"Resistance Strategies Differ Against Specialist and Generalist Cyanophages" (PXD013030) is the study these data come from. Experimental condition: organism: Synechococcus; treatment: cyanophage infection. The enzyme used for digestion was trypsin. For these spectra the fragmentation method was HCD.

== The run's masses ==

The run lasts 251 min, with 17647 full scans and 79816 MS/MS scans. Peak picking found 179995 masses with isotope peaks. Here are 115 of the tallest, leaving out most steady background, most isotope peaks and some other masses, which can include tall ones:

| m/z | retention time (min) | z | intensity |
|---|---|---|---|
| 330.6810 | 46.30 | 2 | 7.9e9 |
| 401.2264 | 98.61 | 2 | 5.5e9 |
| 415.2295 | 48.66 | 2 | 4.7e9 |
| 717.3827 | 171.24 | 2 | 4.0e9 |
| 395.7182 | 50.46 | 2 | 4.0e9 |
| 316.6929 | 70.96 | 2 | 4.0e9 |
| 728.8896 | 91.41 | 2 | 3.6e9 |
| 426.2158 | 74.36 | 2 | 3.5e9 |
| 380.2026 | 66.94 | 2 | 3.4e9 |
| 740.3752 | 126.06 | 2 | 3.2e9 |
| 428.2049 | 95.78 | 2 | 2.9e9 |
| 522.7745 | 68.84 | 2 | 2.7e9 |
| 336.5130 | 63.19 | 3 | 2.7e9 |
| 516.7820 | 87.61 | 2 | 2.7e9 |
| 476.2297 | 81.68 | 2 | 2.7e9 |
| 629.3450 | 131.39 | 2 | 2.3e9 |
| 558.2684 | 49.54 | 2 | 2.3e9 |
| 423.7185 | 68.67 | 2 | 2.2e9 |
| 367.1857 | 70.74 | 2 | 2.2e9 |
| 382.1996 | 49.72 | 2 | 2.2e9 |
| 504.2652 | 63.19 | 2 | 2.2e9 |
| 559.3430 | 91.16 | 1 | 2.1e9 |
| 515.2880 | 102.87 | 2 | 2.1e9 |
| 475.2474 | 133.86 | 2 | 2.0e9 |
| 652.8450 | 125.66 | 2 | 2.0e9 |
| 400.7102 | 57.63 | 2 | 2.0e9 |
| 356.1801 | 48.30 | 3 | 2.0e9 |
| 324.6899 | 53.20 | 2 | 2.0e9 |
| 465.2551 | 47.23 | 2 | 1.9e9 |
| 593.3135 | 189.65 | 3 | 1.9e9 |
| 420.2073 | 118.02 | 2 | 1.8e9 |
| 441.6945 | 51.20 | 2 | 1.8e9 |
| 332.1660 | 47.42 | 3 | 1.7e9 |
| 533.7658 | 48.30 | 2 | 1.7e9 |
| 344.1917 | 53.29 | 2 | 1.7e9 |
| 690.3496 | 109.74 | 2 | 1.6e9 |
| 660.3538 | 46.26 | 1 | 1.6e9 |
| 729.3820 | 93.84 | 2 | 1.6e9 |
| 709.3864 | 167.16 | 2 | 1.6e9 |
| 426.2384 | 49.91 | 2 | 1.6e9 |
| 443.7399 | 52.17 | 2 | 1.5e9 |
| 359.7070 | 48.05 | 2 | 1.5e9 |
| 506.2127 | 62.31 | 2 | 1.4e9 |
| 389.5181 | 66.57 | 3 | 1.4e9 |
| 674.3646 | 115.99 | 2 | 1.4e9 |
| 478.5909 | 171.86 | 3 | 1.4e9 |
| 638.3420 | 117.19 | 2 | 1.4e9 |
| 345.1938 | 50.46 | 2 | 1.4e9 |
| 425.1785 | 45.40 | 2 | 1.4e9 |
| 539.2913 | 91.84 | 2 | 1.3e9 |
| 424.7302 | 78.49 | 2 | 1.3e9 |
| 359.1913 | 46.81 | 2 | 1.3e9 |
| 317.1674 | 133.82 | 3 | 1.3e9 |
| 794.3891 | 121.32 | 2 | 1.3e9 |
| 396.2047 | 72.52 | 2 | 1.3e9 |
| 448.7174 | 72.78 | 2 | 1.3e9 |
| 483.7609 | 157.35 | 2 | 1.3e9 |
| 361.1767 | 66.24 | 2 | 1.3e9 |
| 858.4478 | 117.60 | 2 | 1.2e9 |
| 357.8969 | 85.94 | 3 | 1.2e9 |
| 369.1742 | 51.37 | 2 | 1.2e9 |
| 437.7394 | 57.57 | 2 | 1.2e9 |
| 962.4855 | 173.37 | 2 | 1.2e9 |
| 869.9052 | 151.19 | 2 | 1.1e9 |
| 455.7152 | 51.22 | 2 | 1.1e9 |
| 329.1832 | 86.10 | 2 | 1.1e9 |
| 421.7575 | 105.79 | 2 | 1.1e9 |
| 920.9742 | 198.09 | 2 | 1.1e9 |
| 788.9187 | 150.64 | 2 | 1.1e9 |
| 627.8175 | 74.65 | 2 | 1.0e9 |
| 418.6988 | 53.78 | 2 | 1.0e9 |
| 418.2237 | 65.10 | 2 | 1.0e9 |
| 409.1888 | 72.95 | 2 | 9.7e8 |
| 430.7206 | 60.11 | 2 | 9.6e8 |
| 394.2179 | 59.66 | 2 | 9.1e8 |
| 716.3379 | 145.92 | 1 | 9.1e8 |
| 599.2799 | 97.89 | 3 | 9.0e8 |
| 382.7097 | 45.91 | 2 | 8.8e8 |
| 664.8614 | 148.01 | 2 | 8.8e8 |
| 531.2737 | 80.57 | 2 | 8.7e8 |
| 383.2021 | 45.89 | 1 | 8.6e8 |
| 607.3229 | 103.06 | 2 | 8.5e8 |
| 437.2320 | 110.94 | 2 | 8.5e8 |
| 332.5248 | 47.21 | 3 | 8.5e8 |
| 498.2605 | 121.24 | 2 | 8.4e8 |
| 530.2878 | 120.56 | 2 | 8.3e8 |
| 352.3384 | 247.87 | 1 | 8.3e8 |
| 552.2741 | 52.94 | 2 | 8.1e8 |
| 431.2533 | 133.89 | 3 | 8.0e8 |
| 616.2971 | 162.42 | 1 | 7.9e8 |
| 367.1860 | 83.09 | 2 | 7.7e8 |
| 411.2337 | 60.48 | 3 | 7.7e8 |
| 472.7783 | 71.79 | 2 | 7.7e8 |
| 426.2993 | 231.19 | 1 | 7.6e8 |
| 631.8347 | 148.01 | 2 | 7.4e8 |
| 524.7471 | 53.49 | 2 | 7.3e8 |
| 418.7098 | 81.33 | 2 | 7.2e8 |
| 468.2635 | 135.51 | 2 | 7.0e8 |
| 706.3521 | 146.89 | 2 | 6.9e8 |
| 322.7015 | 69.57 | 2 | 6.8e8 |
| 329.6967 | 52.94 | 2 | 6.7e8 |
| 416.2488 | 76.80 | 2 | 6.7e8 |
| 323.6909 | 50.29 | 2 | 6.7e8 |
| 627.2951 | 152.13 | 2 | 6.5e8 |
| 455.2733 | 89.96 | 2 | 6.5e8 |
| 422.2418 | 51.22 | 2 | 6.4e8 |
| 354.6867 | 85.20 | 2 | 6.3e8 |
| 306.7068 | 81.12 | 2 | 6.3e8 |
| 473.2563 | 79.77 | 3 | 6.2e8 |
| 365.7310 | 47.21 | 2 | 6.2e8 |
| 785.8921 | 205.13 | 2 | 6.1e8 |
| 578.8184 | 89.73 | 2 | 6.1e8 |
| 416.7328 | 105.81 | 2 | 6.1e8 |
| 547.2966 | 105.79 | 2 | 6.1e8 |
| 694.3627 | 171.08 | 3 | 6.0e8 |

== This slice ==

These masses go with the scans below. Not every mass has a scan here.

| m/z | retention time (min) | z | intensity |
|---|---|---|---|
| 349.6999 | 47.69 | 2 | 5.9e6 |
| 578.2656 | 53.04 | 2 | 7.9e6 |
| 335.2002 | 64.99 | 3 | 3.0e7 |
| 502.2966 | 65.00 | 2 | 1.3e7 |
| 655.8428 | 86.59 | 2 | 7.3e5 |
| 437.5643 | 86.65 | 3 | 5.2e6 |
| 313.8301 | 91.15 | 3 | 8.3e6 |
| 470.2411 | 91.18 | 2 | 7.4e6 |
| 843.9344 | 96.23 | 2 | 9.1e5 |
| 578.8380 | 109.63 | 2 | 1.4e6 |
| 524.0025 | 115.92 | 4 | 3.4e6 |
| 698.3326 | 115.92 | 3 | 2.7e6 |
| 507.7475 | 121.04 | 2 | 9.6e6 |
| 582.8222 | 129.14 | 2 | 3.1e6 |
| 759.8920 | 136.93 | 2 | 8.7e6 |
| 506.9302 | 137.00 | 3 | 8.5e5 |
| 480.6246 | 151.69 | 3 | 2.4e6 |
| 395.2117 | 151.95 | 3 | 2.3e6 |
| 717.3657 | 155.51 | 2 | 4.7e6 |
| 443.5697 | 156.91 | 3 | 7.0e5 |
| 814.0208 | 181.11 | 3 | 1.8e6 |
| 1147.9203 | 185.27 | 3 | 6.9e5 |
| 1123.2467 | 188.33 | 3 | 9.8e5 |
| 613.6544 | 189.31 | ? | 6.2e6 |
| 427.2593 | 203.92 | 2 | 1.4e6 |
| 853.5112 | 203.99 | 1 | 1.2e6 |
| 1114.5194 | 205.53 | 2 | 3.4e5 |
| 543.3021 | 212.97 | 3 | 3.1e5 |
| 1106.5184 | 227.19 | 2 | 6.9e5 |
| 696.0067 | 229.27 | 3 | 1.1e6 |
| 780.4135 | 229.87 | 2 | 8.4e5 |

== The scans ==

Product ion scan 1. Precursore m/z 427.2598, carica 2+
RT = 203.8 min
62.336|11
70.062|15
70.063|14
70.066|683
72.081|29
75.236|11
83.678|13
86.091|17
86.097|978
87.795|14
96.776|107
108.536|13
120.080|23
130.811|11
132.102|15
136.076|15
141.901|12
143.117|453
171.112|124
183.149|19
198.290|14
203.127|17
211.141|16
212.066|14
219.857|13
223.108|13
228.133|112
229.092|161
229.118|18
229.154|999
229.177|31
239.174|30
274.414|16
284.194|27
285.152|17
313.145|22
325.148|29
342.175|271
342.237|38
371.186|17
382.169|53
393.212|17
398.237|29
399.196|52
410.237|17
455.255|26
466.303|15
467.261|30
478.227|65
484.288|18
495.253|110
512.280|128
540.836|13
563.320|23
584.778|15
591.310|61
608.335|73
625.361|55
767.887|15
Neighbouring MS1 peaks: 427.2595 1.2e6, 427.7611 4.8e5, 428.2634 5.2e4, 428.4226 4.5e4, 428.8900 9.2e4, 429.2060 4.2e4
Putative peptide: GLINNLPL - almost certain, 99%
Annotated peaks:
P immonium	70.066
L/I immonium	86.097
y1	132.102
a2	143.117
b2	171.112
y2-H2O	211.141
internal IN	228.133
internal NN	229.092
y2	229.154
b3	284.194
internal INN	342.175
y3	342.237
b4	398.237
internal LINN	455.255
a5	484.288
b5-NH3	495.253
b5	512.280
b6-NH3	608.335
b6	625.361

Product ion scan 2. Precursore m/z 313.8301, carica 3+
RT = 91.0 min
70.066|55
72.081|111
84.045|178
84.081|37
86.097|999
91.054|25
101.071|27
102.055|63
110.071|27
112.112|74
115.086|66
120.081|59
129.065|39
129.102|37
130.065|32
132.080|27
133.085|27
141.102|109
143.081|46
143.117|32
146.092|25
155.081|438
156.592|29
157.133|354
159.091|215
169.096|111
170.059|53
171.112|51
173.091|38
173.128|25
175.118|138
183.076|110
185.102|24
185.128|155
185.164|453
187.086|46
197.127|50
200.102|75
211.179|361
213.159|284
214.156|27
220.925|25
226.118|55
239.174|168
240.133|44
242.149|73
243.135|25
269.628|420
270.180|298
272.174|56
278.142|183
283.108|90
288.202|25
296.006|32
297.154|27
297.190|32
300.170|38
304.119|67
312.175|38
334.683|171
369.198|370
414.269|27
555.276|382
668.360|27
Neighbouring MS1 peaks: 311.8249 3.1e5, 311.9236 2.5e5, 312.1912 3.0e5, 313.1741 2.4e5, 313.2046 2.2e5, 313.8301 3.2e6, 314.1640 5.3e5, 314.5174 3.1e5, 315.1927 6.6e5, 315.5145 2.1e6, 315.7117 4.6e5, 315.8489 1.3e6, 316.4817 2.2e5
Putative peptide: EAALWGHR - almost certain, 99%
Annotated peaks:
E-H2O immonium	84.045
L/I immonium	86.097
a1	102.055
H immonium	110.071
internal AA-CO	115.086
internal AA	143.081
y2++	156.592
internal AL-CO	157.133
W immonium	159.091
a2	173.091
y1	175.118
b2-H2O	183.076
y3++	185.102
internal AL	185.128
y4-NH3++	269.628
internal LW-CO	272.174
y4++	278.142
internal LW	300.170
y2	312.175
y5++	334.683
y3	369.198
y4	555.276
y5	668.360

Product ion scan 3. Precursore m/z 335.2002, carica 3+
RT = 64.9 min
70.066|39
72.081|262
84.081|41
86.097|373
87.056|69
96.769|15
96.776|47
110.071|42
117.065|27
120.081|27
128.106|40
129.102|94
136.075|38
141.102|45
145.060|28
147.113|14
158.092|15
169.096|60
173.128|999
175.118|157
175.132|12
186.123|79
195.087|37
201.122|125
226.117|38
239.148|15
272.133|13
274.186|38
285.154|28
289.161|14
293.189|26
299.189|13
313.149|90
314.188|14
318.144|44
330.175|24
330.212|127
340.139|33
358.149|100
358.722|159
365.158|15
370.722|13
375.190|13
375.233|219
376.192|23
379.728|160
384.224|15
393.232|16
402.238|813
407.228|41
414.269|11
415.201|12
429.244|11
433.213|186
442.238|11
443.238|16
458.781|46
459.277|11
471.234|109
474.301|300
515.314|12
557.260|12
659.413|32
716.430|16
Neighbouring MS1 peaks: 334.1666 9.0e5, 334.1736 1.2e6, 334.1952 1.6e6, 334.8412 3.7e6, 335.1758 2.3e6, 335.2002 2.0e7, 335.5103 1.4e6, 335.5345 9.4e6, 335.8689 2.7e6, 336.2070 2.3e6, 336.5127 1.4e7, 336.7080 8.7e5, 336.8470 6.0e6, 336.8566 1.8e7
Putative peptide: SLSGK[Carbamidomethyl]VTVR - highly likely, 90%
Annotated peaks:
V immonium	72.081
L/I immonium	86.097
internal SG-CO	117.065
internal SG	145.060
y1-NH3	158.092
a2	173.128
y1	175.118
b2	201.122
y2	274.186
internal SGK[Carbamidomethyl]	330.175
y5++	330.212
y6++	358.722
y3	375.233
y7-H2O++	393.232
y7++	402.238
internal SGK[Carbamidomethyl]V	429.244
y8++	458.781
y4	474.301
y5	659.413
y6	716.430

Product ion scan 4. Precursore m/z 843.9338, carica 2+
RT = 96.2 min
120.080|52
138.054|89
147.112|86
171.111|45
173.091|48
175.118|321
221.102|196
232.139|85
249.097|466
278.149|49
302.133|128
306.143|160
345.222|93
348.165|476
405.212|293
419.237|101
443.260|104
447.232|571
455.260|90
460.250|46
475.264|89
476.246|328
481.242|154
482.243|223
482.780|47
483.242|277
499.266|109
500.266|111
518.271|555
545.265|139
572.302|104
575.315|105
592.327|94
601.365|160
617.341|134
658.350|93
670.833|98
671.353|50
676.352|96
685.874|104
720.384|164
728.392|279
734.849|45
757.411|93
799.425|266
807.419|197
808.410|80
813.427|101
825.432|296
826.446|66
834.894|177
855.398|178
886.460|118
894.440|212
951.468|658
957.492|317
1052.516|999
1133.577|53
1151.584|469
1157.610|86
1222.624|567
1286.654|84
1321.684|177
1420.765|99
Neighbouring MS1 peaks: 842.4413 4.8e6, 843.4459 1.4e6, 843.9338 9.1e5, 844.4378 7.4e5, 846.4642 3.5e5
Putative peptide: TAEVETVASAPTSPAQK - highly likely, 90%
Annotated peaks:
y1	147.112
b2	173.091
b3	302.133
y4	443.260
y7	728.392
y8	799.425
y9	886.460
y10	957.492
y12	1157.610
y13	1286.654

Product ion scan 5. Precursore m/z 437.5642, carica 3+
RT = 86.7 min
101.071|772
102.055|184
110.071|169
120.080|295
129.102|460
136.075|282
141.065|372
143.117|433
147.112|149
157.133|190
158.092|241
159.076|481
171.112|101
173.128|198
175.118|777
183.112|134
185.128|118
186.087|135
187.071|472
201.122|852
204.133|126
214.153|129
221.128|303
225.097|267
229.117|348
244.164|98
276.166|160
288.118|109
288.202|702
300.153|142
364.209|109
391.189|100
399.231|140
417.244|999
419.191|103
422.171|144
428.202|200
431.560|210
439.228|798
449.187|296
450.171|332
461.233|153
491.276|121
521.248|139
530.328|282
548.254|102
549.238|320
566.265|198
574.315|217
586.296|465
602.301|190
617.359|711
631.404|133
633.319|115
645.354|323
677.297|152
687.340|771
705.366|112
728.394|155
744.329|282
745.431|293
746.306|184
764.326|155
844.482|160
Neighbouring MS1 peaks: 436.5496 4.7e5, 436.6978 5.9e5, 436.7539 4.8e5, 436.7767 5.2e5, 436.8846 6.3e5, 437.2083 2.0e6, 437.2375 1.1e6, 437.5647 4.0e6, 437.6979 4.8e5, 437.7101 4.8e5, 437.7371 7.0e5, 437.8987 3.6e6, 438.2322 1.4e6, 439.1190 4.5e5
Putative peptide: QNSHVQSIELR - almost certain, 99%
Annotated peaks:
a1	101.071
E immonium	102.055
H immonium	110.071
y1-NH3	158.092
internal SI-CO	173.128
y1	175.118
internal SI-H2O	183.112
internal SI	201.122
b2-H2O	225.097
y2	288.202
y6-H2O++	364.209
y3-H2O	399.231
y3	417.244
precursor-H2O+++	431.560
b4-H2O	449.187
b4-NH3	450.171
y8++	491.276
y4	530.328
b5-H2O	548.254
b5-NH3	549.238
b5	566.265
y5	617.359
b6-NH3	677.297
y6-NH3	728.394
b7-NH3	764.326
y7	844.482

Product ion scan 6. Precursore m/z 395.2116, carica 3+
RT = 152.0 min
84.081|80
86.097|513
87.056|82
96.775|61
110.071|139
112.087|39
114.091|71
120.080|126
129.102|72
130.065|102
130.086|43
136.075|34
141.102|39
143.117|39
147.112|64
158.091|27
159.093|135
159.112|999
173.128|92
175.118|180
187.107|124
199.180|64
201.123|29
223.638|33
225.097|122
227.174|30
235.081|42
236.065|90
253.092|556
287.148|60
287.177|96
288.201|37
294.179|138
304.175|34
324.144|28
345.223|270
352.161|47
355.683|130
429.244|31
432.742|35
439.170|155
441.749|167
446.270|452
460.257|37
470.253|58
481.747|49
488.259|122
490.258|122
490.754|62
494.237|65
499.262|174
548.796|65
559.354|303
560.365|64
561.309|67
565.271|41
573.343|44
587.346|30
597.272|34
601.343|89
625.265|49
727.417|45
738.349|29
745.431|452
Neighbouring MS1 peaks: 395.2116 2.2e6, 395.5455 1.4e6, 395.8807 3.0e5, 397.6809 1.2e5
Putative peptide: SVDHWLTGLR - almost certain, 99%
Annotated peaks:
L/I immonium	86.097
H immonium	110.071
R-NH3 immonium	112.087
y1-NH3	158.091
W immonium	159.093
a2	159.112
y1	175.118
b2	187.107
y4++	223.638
internal DH-CO	225.097
internal DH	253.092
y2	288.201
internal HW	324.144
y3	345.223
internal VDH	352.161
y4-NH3	429.244
y7-H2O++	432.742
internal DHW	439.170
y7++	441.749
y4	446.270
y8-H2O++	490.258
y8-NH3++	490.754
y8++	499.262
y9++	548.796
y5	559.354
a5	597.272
b5	625.265
y6-H2O	727.417
b6	738.349
y6	745.431

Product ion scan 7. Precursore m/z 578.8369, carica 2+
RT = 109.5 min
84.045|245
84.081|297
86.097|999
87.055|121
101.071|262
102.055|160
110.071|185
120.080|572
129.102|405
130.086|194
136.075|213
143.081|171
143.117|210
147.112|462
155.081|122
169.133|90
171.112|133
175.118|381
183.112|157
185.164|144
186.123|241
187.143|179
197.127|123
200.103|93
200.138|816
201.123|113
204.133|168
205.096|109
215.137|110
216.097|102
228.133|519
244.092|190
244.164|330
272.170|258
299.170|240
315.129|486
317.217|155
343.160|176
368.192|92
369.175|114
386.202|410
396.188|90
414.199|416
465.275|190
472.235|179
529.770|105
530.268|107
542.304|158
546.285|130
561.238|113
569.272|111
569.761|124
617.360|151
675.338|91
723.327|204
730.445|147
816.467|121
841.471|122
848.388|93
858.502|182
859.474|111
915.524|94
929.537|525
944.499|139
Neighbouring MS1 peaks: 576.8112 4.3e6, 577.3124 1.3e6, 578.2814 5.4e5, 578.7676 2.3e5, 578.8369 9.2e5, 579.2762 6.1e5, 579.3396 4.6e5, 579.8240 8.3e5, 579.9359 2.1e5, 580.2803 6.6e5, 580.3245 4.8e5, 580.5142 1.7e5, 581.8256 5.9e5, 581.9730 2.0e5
Putative peptide: NLAQIK[Carbamidomethyl]DLGK - about even, 60% or NLAQIKD[Carbamidomethyl]LGK - less likely, 15%
Annotated peaks (best match):
Q-NH3 immonium	84.045
K-NH3 immonium	84.081
L/I immonium	86.097
a1	87.055
Q immonium	101.071
y1-H2O	129.102
y1-NH3	130.086
y1	147.112
y2-H2O	186.123
a2	200.138
y2	204.133
b2	228.133
b3	299.170
y3	317.217
y8++	465.275
y5	617.360
y6	730.445
y7-NH3	841.471
y7	858.502
y8	929.537

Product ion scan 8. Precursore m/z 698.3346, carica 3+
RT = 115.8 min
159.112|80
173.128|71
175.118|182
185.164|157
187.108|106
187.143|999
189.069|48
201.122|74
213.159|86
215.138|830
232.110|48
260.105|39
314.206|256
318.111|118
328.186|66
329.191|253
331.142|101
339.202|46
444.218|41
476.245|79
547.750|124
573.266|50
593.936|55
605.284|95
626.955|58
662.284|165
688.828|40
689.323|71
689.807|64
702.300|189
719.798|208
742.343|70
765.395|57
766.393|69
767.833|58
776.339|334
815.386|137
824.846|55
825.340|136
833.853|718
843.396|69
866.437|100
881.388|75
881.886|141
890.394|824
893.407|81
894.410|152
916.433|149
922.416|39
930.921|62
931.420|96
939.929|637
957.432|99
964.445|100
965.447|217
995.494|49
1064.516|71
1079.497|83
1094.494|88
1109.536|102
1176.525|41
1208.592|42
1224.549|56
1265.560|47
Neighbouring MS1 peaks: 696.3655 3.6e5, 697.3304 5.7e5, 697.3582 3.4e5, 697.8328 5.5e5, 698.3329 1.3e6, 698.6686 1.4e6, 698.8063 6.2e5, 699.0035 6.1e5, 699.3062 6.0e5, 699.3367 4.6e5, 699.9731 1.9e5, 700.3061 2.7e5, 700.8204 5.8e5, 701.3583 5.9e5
Putative peptide: TLVIDIDNDHNTHETAER - almost certain, 99%
Annotated peaks:
y1	175.118
internal LV-CO	185.164
a2	187.143
internal LV	213.159
b2	215.138
b3	314.206
internal VID	328.186
y4	476.245
y9++	547.750
y15+++	593.936
y5	605.284
y16+++	626.955
y11++	662.284
y12++	719.798
y6	742.343
y13-NH3++	767.833
y13++	776.339
y14-H2O++	824.846
y14-NH3++	825.340
y14++	833.853
y7	843.396
y15-H2O++	881.388
y15-NH3++	881.886
y15++	890.394
y16-H2O++	930.921
y16-NH3++	931.420
y16++	939.929
y8	957.432
y9	1094.494

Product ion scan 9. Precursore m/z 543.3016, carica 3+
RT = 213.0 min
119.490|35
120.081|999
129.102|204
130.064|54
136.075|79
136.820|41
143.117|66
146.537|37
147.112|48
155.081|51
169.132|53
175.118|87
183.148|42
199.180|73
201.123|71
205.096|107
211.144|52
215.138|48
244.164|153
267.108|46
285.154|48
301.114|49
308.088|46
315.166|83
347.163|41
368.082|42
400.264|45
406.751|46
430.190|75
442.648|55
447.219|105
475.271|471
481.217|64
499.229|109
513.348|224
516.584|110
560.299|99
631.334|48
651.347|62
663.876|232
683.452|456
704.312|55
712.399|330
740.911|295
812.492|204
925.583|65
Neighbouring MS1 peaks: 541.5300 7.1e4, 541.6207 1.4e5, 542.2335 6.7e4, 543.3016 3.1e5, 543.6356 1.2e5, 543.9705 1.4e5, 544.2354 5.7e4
Putative peptide: FGPGGWTLEGLLRPK - almost certain, 99%
Annotated peaks:
F immonium	120.081
y1-H2O	129.102
y1	147.112
internal GP	155.081
b2	205.096
internal TL	215.138
y2	244.164
y3	400.264
y7++	406.751
y13+++	475.271
internal PGGWT	499.229
y4	513.348
y12++	663.876
y6	683.452
y13++	712.399
y14++	740.911
y7	812.492
y8	925.583

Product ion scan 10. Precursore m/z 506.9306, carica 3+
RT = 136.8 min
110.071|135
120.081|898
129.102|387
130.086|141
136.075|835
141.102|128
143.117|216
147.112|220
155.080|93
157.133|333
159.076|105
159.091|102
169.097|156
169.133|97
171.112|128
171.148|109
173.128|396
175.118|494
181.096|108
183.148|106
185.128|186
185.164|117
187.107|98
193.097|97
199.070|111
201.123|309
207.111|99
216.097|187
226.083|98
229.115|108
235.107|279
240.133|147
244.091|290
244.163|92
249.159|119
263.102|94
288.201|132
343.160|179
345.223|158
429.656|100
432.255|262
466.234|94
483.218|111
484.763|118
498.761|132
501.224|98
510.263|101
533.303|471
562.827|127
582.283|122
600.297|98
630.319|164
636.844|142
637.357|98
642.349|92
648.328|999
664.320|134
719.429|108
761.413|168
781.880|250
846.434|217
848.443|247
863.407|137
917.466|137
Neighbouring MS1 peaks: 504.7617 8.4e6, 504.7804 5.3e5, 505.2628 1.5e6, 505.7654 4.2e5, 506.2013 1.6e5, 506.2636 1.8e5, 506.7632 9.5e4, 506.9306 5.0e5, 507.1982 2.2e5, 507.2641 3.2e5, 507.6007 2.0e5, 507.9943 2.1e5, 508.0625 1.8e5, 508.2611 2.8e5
Putative peptide: NEVGTVASIDTSGIR - almost certain, 99%
Annotated peaks:
y1	175.118
a2	216.097
b2-H2O	226.083
b2	244.091
y2	288.201
b3	343.160
y3	345.223
y4	432.255
b5-H2O	483.218
b5	501.224
y5	533.303
b6-H2O	582.283
b6	600.297
y6-H2O	630.319
y6	648.328
y7	761.413
y8	848.443

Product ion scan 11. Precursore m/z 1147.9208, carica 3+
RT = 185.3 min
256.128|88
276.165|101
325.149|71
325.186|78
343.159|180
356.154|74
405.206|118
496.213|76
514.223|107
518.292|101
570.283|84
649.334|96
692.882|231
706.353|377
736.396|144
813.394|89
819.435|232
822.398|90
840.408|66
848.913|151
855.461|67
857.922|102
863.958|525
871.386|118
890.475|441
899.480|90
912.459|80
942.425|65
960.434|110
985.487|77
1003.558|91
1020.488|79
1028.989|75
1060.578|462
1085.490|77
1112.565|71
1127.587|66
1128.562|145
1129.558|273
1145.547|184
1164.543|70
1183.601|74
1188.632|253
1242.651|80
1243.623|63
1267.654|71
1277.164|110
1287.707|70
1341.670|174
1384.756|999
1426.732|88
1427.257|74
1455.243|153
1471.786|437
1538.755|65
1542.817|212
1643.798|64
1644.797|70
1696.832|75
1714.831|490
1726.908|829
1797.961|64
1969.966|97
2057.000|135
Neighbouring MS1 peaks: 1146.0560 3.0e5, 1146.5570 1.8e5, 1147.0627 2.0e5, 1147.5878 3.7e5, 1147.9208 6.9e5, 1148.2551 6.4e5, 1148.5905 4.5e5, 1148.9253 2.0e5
Putative peptide: SAASGSAGGGSVAK[Carboxymethyl]PVSNTAP[Oxidation]AASPVQGIALGMIETR - about even, 40%
Annotated peaks:
internal AP[Oxidation]A	256.128
y2	276.165
internal PVQ	325.186
internal P[Oxidation]AAS	343.159
b5-H2O	356.154
y3	405.206
b7-H2O	514.223
y4	518.292
internal PVSNTA	570.283
y5	649.334
y13++	692.882
y6	706.353
y14++	736.396
y7	819.435
y17++	863.958
b12-H2O	871.386
y8	890.475
y18++	899.480
b13-H2O	942.425
b13	960.434
y9	1003.558
b24-H2O++	1020.488
y10	1060.578
y11	1188.632
y25++	1277.164
y12	1287.707
y13	1384.756
y14	1471.786
y15	1542.817
b19	1644.797
y17	1726.908
y18	1797.961

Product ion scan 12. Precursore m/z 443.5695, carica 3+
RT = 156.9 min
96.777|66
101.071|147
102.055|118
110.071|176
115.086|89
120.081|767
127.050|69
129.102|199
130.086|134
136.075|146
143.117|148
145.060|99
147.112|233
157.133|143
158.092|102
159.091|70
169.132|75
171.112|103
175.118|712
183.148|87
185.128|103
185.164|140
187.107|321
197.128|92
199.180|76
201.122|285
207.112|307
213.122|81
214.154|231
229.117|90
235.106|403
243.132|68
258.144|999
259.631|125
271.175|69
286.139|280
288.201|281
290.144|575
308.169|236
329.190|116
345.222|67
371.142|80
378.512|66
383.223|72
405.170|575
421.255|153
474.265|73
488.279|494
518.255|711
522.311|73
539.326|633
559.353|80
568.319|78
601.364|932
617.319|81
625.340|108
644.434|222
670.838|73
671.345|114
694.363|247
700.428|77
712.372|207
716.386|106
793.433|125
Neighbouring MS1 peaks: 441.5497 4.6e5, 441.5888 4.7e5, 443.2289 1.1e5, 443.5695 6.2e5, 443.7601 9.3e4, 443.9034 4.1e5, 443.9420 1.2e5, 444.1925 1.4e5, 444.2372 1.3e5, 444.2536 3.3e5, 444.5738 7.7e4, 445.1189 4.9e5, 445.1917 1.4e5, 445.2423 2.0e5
Putative peptide: AVHLFGSVLDDR - almost certain, 99%
Annotated peaks:
H immonium	110.071
F immonium	120.081
a2	143.117
y1-NH3	158.092
b2	171.112
y1	175.118
y4++	259.631
y2	290.144
b3	308.169
y3	405.170
b4	421.255
y4	518.255
b5	568.319
y5	617.319
b6	625.340
b7-H2O	694.363
b7	712.372
b8-H2O	793.433

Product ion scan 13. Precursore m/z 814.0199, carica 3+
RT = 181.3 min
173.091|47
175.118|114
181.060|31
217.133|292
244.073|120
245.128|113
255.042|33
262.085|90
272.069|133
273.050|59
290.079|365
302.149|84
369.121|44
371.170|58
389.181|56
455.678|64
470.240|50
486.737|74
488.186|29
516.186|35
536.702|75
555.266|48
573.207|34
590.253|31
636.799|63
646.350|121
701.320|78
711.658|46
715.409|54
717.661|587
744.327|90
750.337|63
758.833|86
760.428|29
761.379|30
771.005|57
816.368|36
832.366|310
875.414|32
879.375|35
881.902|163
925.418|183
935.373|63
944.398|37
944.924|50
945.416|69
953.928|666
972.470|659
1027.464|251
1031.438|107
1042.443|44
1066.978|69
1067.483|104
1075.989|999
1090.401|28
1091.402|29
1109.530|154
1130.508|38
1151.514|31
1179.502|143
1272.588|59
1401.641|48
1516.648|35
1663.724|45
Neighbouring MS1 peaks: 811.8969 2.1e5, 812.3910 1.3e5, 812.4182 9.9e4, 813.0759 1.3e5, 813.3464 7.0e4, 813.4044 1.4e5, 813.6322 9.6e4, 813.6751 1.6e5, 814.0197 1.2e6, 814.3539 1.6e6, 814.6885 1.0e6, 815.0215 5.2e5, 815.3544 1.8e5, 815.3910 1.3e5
Putative peptide: EC[Carbamidomethyl]PFGSVFDEYHPNDSAALER - almost certain, 99%
Annotated peaks:
y1	175.118
internal PF-CO	217.133
internal PF	245.128
a2	262.085
b2-H2O	272.069
b2	290.079
internal PFG	302.149
b3-H2O	369.121
internal PFGS	389.181
y9++	486.737
b4-H2O	516.186
y10++	555.266
b5-H2O	573.207
y11++	636.799
y6	646.350
y12++	701.320
y19+++	717.661
y13++	758.833
y7	761.379
y20+++	771.005
y14++	832.366
y8	875.414
y15++	881.902
y16++	925.418
y17-H2O++	944.924
y17-NH3++	945.416
y17++	953.928
y9	972.470
y18++	1027.464
y19-H2O++	1066.978
y19-NH3++	1067.483
y19++	1075.989
y10	1109.530
y11	1272.588
y12	1401.641
y13	1516.648
y14	1663.724

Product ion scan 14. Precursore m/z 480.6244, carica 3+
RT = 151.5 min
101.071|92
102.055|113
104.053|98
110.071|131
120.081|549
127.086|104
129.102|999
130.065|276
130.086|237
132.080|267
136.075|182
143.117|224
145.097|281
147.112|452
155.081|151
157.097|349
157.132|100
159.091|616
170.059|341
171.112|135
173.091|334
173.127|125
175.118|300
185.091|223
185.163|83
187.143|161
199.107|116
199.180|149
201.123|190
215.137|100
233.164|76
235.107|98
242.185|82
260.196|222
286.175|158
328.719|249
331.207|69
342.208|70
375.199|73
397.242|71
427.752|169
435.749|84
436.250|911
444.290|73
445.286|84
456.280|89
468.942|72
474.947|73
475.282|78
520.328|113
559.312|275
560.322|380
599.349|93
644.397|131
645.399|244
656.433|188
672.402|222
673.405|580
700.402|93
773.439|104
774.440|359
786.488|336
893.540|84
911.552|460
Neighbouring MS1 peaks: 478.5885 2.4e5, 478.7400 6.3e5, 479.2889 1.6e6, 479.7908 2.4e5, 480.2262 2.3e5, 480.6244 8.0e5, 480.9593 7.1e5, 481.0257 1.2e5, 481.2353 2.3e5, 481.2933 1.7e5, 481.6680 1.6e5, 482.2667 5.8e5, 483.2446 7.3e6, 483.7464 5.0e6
Putative peptide: WTLKPGTPTVVLK - highly likely, 90%
Annotated peaks:
y1-H2O	129.102
y1-NH3	130.086
y1	147.112
W immonium	159.091
y2-H2O	242.185
y2	260.196
y6++	328.719
y9++	456.280
precursor-NH3+++	474.947
precursor-NH3+++ isotope	475.282
y10++	520.328
y6	656.433
y9-H2O	893.540
y9	911.552

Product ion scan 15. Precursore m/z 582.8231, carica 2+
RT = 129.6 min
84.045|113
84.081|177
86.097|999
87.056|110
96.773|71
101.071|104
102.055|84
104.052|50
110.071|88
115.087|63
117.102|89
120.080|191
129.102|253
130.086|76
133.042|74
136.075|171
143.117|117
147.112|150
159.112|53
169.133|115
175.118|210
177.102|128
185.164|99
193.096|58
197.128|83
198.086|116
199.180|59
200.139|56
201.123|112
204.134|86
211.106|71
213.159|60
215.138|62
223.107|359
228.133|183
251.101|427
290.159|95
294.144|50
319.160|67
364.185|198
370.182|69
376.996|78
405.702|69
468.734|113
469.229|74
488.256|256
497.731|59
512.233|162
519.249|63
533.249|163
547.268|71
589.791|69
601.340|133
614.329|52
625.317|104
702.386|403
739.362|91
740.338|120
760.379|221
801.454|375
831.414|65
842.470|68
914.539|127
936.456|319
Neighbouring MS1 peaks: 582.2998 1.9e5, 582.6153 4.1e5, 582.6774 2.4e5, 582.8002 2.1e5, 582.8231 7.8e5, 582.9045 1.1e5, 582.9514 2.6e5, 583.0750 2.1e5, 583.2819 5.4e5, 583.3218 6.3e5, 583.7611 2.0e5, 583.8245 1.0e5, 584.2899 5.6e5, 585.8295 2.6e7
Putative peptide: SYIVTLGQQR - almost certain, 99%
Annotated peaks:
Q-NH3 immonium	84.045
L/I immonium	86.097
Q immonium	101.071
Y immonium	136.075
y1	175.118
internal IV-CO	185.164
internal TL-H2O	197.128
internal VT	201.123
internal IV	213.159
internal TL	215.138
a2	223.107
b2	251.101
b3	364.185
y4	488.256
y5	601.340
y6	702.386
y7	801.454
y8	914.539

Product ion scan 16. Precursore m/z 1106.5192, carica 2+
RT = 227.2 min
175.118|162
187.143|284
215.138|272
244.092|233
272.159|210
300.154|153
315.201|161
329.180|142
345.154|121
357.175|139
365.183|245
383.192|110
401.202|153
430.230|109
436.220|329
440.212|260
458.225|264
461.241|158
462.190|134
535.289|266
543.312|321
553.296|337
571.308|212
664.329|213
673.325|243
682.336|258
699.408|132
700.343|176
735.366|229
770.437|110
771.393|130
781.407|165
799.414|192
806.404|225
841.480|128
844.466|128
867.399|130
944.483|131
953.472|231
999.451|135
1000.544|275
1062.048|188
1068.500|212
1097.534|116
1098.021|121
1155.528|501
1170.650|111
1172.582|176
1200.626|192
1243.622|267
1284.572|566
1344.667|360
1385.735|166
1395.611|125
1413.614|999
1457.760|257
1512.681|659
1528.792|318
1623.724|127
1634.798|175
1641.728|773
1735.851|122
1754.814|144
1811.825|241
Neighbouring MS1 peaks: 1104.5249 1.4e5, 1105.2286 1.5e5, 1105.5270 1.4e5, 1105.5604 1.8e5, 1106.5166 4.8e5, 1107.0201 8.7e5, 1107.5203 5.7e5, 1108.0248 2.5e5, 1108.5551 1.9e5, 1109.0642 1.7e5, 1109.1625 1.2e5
Putative peptide: TLGEGIEVEESDFAAEVASMK - almost certain, 99%
Annotated peaks:
a2	187.143
b2	215.138
internal GEG	244.092
b3	272.159
internal LGE	300.154
internal LGEG	357.175
y3	365.183
b4-H2O	383.192
b4	401.202
a5	430.230
y4	436.220
b5-H2O	440.212
b5	458.225
y5	535.289
a6	543.312
b6-H2O	553.296
b6	571.308
y6	664.329
b7-H2O	682.336
b7	700.343
y7	735.366
b8-H2O	781.407
b8	799.414
y8	806.404
y9	953.472
y19++	999.451
y10	1068.500
y11	1155.528
y12	1284.572
y13-H2O	1395.611
y13	1413.614
y14	1512.681
y15-H2O	1623.724
y15	1641.728
y16	1754.814
y17	1811.825

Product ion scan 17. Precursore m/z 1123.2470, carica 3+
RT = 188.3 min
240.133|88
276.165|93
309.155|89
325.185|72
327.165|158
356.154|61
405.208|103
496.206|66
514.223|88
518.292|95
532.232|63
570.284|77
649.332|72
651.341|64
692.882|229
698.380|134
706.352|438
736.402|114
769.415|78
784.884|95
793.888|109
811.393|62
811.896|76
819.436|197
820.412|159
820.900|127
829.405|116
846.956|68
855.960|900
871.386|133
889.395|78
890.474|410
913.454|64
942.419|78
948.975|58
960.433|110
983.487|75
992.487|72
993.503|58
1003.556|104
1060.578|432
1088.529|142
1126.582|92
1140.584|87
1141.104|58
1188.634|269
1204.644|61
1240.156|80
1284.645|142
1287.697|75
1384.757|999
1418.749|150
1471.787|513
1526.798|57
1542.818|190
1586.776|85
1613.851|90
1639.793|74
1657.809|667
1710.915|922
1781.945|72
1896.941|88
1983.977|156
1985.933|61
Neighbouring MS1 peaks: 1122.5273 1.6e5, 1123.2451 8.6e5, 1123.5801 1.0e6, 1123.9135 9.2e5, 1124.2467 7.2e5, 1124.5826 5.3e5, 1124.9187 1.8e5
Putative peptide: SAASGSAGGGSVAKPVSNTAPAASPVQGIALGMIETR - almost certain, 99%
Annotated peaks:
internal APA	240.133
y2	276.165
internal PVQ	325.185
internal PAAS	327.165
b5-H2O	356.154
y3	405.208
b7-H2O	514.223
y4	518.292
b7	532.232
internal PVSNTA	570.284
y5	649.332
y13++	692.882
y6	706.352
y14++	736.402
b19-H2O++	784.884
b19++	793.888
y7	819.436
b20-H2O++	820.412
b20-NH3++	820.900
b20++	829.405
y17-H2O++	846.956
y17++	855.960
b12-H2O	871.386
b12	889.395
y8	890.474
b22++	913.454
b13-H2O	942.419
b23++	948.975
b13	960.433
b24-H2O++	983.487
b24++	992.487
y9	1003.556
y10	1060.578
b14	1088.529
y11	1188.634
y24++	1204.644
y25++	1240.156
b16	1284.645
y12	1287.697
y13	1384.757
y30++	1418.749
y14	1471.787
y15	1542.818
b19	1586.776
y16	1613.851
b20-H2O	1639.793
b20	1657.809
y17	1710.915
y18	1781.945
b23	1896.941
b24	1983.977

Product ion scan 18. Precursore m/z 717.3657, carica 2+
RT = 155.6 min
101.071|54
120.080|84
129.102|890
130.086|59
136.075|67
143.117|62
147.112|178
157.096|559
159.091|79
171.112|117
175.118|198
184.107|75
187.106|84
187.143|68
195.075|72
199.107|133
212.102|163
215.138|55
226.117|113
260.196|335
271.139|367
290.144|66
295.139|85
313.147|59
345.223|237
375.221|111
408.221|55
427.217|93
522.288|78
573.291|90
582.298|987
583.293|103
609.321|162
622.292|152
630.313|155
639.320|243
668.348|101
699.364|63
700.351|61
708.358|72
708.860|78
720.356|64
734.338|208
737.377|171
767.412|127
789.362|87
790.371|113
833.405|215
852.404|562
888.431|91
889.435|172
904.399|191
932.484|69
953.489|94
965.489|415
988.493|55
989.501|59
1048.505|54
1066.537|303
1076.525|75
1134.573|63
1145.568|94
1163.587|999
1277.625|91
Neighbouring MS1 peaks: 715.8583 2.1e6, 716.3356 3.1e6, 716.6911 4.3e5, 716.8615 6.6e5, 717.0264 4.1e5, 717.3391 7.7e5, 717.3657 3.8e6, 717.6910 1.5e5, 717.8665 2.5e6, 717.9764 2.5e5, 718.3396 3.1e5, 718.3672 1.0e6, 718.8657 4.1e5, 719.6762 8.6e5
Putative peptide: GVNPTLDQSFDLK - almost certain, 99%
Annotated peaks:
Q immonium	101.071
F immonium	120.080
a2	129.102
y1-NH3	130.086
y1	147.112
b2	157.096
internal PT-CO	171.112
internal NP-CO	184.107
internal TL-CO	187.143
internal PT	199.107
internal NP	212.102
internal TL	215.138
y2	260.196
b3	271.139
internal NPT-H2O	295.139
internal NPT	313.147
y3	375.221
internal PTLD	427.217
y4	522.288
y10-H2O++	573.291
y10++	582.298
y5	609.321
y11-H2O++	630.313
y11++	639.320
precursor-H2O++	708.358
precursor-H2O++ isotope	708.860
y6-NH3	720.356
y6	737.377
y7	852.404
y8	965.489
y9	1066.537
y10-H2O	1145.568
y10	1163.587
y11	1277.625

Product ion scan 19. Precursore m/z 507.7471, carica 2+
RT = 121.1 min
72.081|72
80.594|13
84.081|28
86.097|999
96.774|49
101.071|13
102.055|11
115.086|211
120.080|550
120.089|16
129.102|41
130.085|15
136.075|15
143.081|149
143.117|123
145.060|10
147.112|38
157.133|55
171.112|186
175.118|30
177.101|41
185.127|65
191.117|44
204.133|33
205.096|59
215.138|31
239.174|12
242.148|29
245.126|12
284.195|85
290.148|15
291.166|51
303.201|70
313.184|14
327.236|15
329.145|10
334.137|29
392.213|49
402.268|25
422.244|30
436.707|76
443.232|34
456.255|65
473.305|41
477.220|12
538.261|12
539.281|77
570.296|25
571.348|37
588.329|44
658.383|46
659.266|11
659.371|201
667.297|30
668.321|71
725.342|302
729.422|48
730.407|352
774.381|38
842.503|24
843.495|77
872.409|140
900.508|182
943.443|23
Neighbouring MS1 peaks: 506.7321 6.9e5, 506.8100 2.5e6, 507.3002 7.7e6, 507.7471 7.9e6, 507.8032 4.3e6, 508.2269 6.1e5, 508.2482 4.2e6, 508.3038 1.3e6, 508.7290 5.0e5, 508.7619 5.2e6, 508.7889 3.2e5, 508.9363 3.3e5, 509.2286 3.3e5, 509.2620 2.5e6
Putative peptide: AAFGEFTSGK - almost certain, 99%
Annotated peaks:
K-NH3 immonium	84.081
E immonium	102.055
a2	115.086
F immonium	120.080
y1-H2O	129.102
y1-NH3	130.085
b2	143.081
y1	147.112
y2	204.133
b3	290.148
y3	291.166
internal FGE	334.137
y4	392.213
y8++	436.707
y5	539.281
y6	668.321
y7	725.342
y8	872.409
y9	943.443

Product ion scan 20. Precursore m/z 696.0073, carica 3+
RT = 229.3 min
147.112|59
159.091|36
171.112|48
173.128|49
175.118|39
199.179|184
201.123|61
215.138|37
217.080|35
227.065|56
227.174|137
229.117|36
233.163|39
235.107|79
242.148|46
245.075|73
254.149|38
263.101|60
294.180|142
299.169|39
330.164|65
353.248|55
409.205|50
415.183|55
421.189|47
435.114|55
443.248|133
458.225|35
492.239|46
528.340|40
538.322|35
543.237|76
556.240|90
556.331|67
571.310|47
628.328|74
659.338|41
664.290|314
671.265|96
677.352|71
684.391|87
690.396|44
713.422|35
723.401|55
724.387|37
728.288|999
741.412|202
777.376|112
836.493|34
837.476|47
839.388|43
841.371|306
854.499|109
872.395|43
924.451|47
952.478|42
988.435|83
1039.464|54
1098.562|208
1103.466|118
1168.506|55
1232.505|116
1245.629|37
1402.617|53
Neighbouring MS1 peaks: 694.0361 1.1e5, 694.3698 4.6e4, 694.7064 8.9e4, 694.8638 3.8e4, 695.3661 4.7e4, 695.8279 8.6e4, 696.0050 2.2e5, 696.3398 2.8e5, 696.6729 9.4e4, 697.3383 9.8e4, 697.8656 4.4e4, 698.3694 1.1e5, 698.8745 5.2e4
Putative peptide: ILTDIQGIEDFLGDM[Oxidation]DFK - more likely than not, 75% or ILTDIQGLEDFLGDM[Oxidation]DFK - less likely, 20%
Annotated peaks (best match):
y1	147.112
internal GI	171.112
a2	199.179
internal DI-CO	201.123
internal LT	215.138
internal TD	217.080
internal ED-H2O	227.065
b2	227.174
internal DI	229.117
internal DF-CO	235.107
internal IQ	242.148
internal ED	245.075
internal DF	263.101
y2	294.180
internal IQG	299.169
internal LTD	330.164
y3	409.205
internal GIED	415.183
y7++	421.189
internal GDM[Oxidation]D	435.114
b4	443.248
internal TDIQ	458.225
y4-CH4SO	492.239
a5	528.340
b5-H2O	538.322
y4	556.240
b5	556.331
y11-H2O++	664.290
y5	671.265
b6	684.391
b7-H2O	723.401
b7-NH3	724.387
y6	728.288
b7	741.412
y7-CH4SO	777.376
y7	841.371
b8	854.499
y8	988.435
y9-CH4SO	1039.464
b10	1098.562
y9	1103.466
y10-CH4SO	1168.506
y10	1232.505
b11	1245.629
y12	1402.617

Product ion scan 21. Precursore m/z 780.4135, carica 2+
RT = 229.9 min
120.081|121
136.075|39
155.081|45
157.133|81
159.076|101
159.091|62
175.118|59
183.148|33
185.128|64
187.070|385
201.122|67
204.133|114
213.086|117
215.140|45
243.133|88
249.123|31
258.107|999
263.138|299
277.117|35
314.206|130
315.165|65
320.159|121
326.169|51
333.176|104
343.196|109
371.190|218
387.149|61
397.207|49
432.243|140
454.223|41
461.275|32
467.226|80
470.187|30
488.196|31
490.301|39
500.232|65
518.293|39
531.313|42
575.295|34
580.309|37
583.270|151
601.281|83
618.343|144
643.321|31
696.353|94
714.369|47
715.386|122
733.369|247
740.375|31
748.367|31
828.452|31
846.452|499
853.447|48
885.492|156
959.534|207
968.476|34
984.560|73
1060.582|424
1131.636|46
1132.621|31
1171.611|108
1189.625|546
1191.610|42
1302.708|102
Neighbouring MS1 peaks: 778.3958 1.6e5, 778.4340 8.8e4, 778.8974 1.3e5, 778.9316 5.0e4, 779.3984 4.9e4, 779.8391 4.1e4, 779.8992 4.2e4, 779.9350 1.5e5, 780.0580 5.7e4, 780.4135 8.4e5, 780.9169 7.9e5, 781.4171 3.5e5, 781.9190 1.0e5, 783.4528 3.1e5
Putative peptide: DAAIETIIDSVVEGK - almost certain, 99%
Annotated peaks:
internal AI-CO	157.133
a2	159.076
internal AI	185.128
b2	187.070
y2	204.133
internal TI	215.140
internal IE	243.133
b3	258.107
y3-H2O	315.165
y3	333.176
a4	343.196
b4	371.190
y4	432.243
b5	500.232
y5	531.313
b6-H2O	583.270
b6	601.281
y6	618.343
b7-H2O	696.353
b7	714.369
y7	733.369
y8	846.452
y9	959.534
y10	1060.582
y11-H2O	1171.611
y11	1189.625
y12	1302.708

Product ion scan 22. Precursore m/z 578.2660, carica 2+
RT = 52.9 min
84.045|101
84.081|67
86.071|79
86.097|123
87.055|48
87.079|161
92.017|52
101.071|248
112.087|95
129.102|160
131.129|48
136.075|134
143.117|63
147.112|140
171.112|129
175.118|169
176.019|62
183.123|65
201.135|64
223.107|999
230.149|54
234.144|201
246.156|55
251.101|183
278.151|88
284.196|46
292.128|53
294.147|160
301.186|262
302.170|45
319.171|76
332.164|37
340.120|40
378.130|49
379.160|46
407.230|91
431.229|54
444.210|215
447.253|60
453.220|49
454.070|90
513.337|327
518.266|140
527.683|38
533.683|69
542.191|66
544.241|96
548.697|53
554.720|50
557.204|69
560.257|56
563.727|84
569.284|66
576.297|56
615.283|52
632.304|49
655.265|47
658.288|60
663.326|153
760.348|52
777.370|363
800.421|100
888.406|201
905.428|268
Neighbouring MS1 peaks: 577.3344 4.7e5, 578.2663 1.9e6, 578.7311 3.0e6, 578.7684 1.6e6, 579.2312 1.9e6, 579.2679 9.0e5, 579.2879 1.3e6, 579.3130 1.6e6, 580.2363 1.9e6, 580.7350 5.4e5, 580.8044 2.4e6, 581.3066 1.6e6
Putative peptide: SYQNSENVSK - almost certain, 99%
Annotated peaks:
E-H2O immonium	84.045
K-NH3 immonium	84.081
N immonium	87.055
Q immonium	101.071
y1-H2O	129.102
Y immonium	136.075
y1	147.112
a2	223.107
y2	234.144
b2	251.101
internal YQ	292.128
y6++	332.164
b3	379.160
y8-H2O++	444.210
y4	447.253
y8++	453.220
y5	576.297
y6	663.326
y7-NH3	760.348
y7	777.370
y8-NH3	888.406
y8	905.428

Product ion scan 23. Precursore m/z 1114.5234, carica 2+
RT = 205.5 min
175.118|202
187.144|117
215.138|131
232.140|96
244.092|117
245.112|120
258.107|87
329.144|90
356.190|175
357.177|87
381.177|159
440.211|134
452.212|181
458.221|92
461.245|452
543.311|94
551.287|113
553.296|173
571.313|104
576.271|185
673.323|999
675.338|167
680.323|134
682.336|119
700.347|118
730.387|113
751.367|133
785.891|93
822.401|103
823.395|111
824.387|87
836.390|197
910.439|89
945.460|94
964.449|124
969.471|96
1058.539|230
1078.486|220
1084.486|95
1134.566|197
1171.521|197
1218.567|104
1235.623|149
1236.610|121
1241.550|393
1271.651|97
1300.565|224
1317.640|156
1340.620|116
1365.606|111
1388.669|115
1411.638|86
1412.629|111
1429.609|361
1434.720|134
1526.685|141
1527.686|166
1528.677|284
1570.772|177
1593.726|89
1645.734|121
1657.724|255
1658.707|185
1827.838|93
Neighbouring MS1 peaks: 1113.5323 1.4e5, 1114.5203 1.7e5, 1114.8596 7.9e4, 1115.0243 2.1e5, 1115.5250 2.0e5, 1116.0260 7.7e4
Against scan 16, this peptide measures about 16.01 Da heavier. Recurring here: scan 16's b2, b5, b6 and b7. Shifted by that mass: scan 16's y5 to 551.287, y6 to 680.323, y7 to 751.367, y8 to 822.401, y9 to 969.471.
Putative peptide: TLGEGIEVEESDFAAEVASM[Oxidation]K - highly likely, 90%
Annotated peaks:
a2	187.144
b2	215.138
internal GEG	244.092
internal LGEG	357.177
y3	381.177
b5-H2O	440.211
y4	452.212
b5	458.221
a6	543.311
y5	551.287
b6-H2O	553.296
b6	571.313
y6	680.323
b7-H2O	682.336
b7	700.347
y7	751.367
y8	822.401
b9-H2O	910.439
y9	969.471
y10	1084.486
y11	1171.521
b12-H2O	1241.550
y12	1300.565
y13-CH4SO	1365.606
y13	1429.609
y14	1528.677
y15-CH4SO	1593.726
y15	1657.724
y17	1827.838

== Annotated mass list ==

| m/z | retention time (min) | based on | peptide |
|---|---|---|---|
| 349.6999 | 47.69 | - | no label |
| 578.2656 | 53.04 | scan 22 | SYQNSENVSK |
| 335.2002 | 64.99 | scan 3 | SLSGK[Carbamidomethyl]VTVR |
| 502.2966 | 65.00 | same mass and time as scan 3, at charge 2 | SLSGK[Carbamidomethyl]VTVR |
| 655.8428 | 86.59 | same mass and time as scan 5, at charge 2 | QNSHVQSIELR |
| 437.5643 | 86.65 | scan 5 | QNSHVQSIELR |
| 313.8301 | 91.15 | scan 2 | EAALWGHR |
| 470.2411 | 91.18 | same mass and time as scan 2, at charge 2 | EAALWGHR |
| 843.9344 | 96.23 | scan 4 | TAEVETVASAPTSPAQK |
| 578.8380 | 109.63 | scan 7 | NLAQIK[Carbamidomethyl]DLGK (uncertain) |
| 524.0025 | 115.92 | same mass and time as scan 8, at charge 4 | TLVIDIDNDHNTHETAER |
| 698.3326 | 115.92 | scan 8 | TLVIDIDNDHNTHETAER |
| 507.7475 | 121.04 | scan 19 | AAFGEFTSGK |
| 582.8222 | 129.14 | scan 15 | SYIVTLGQQR |
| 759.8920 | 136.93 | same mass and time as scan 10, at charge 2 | NEVGTVASIDTSGIR |
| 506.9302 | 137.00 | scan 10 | NEVGTVASIDTSGIR |
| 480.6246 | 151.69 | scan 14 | WTLKPGTPTVVLK |
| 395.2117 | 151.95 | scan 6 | SVDHWLTGLR |
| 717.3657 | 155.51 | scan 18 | GVNPTLDQSFDLK |
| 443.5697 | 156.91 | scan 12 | AVHLFGSVLDDR |
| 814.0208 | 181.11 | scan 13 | EC[Carbamidomethyl]PFGSVFDEYHPNDSAALER |
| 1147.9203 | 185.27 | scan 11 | SAASGSAGGGSVAK[Carboxymethyl]PVSNTAP[Oxidation]AASPVQGIALGMIETR (only a guess) |
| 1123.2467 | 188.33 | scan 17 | SAASGSAGGGSVAKPVSNTAPAASPVQGIALGMIETR |
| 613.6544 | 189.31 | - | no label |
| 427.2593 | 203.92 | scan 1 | GLINNLPL |
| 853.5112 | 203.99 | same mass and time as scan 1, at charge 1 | GLINNLPL |
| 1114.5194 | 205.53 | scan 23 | TLGEGIEVEESDFAAEVASM[Oxidation]K |
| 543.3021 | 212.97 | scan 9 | FGPGGWTLEGLLRPK |
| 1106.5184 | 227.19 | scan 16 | TLGEGIEVEESDFAAEVASMK |
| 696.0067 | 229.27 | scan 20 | ILTDIQGIEDFLGDM[Oxidation]DFK (I or L uncertain) |
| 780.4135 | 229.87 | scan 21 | DAAIETIIDSVVEGK |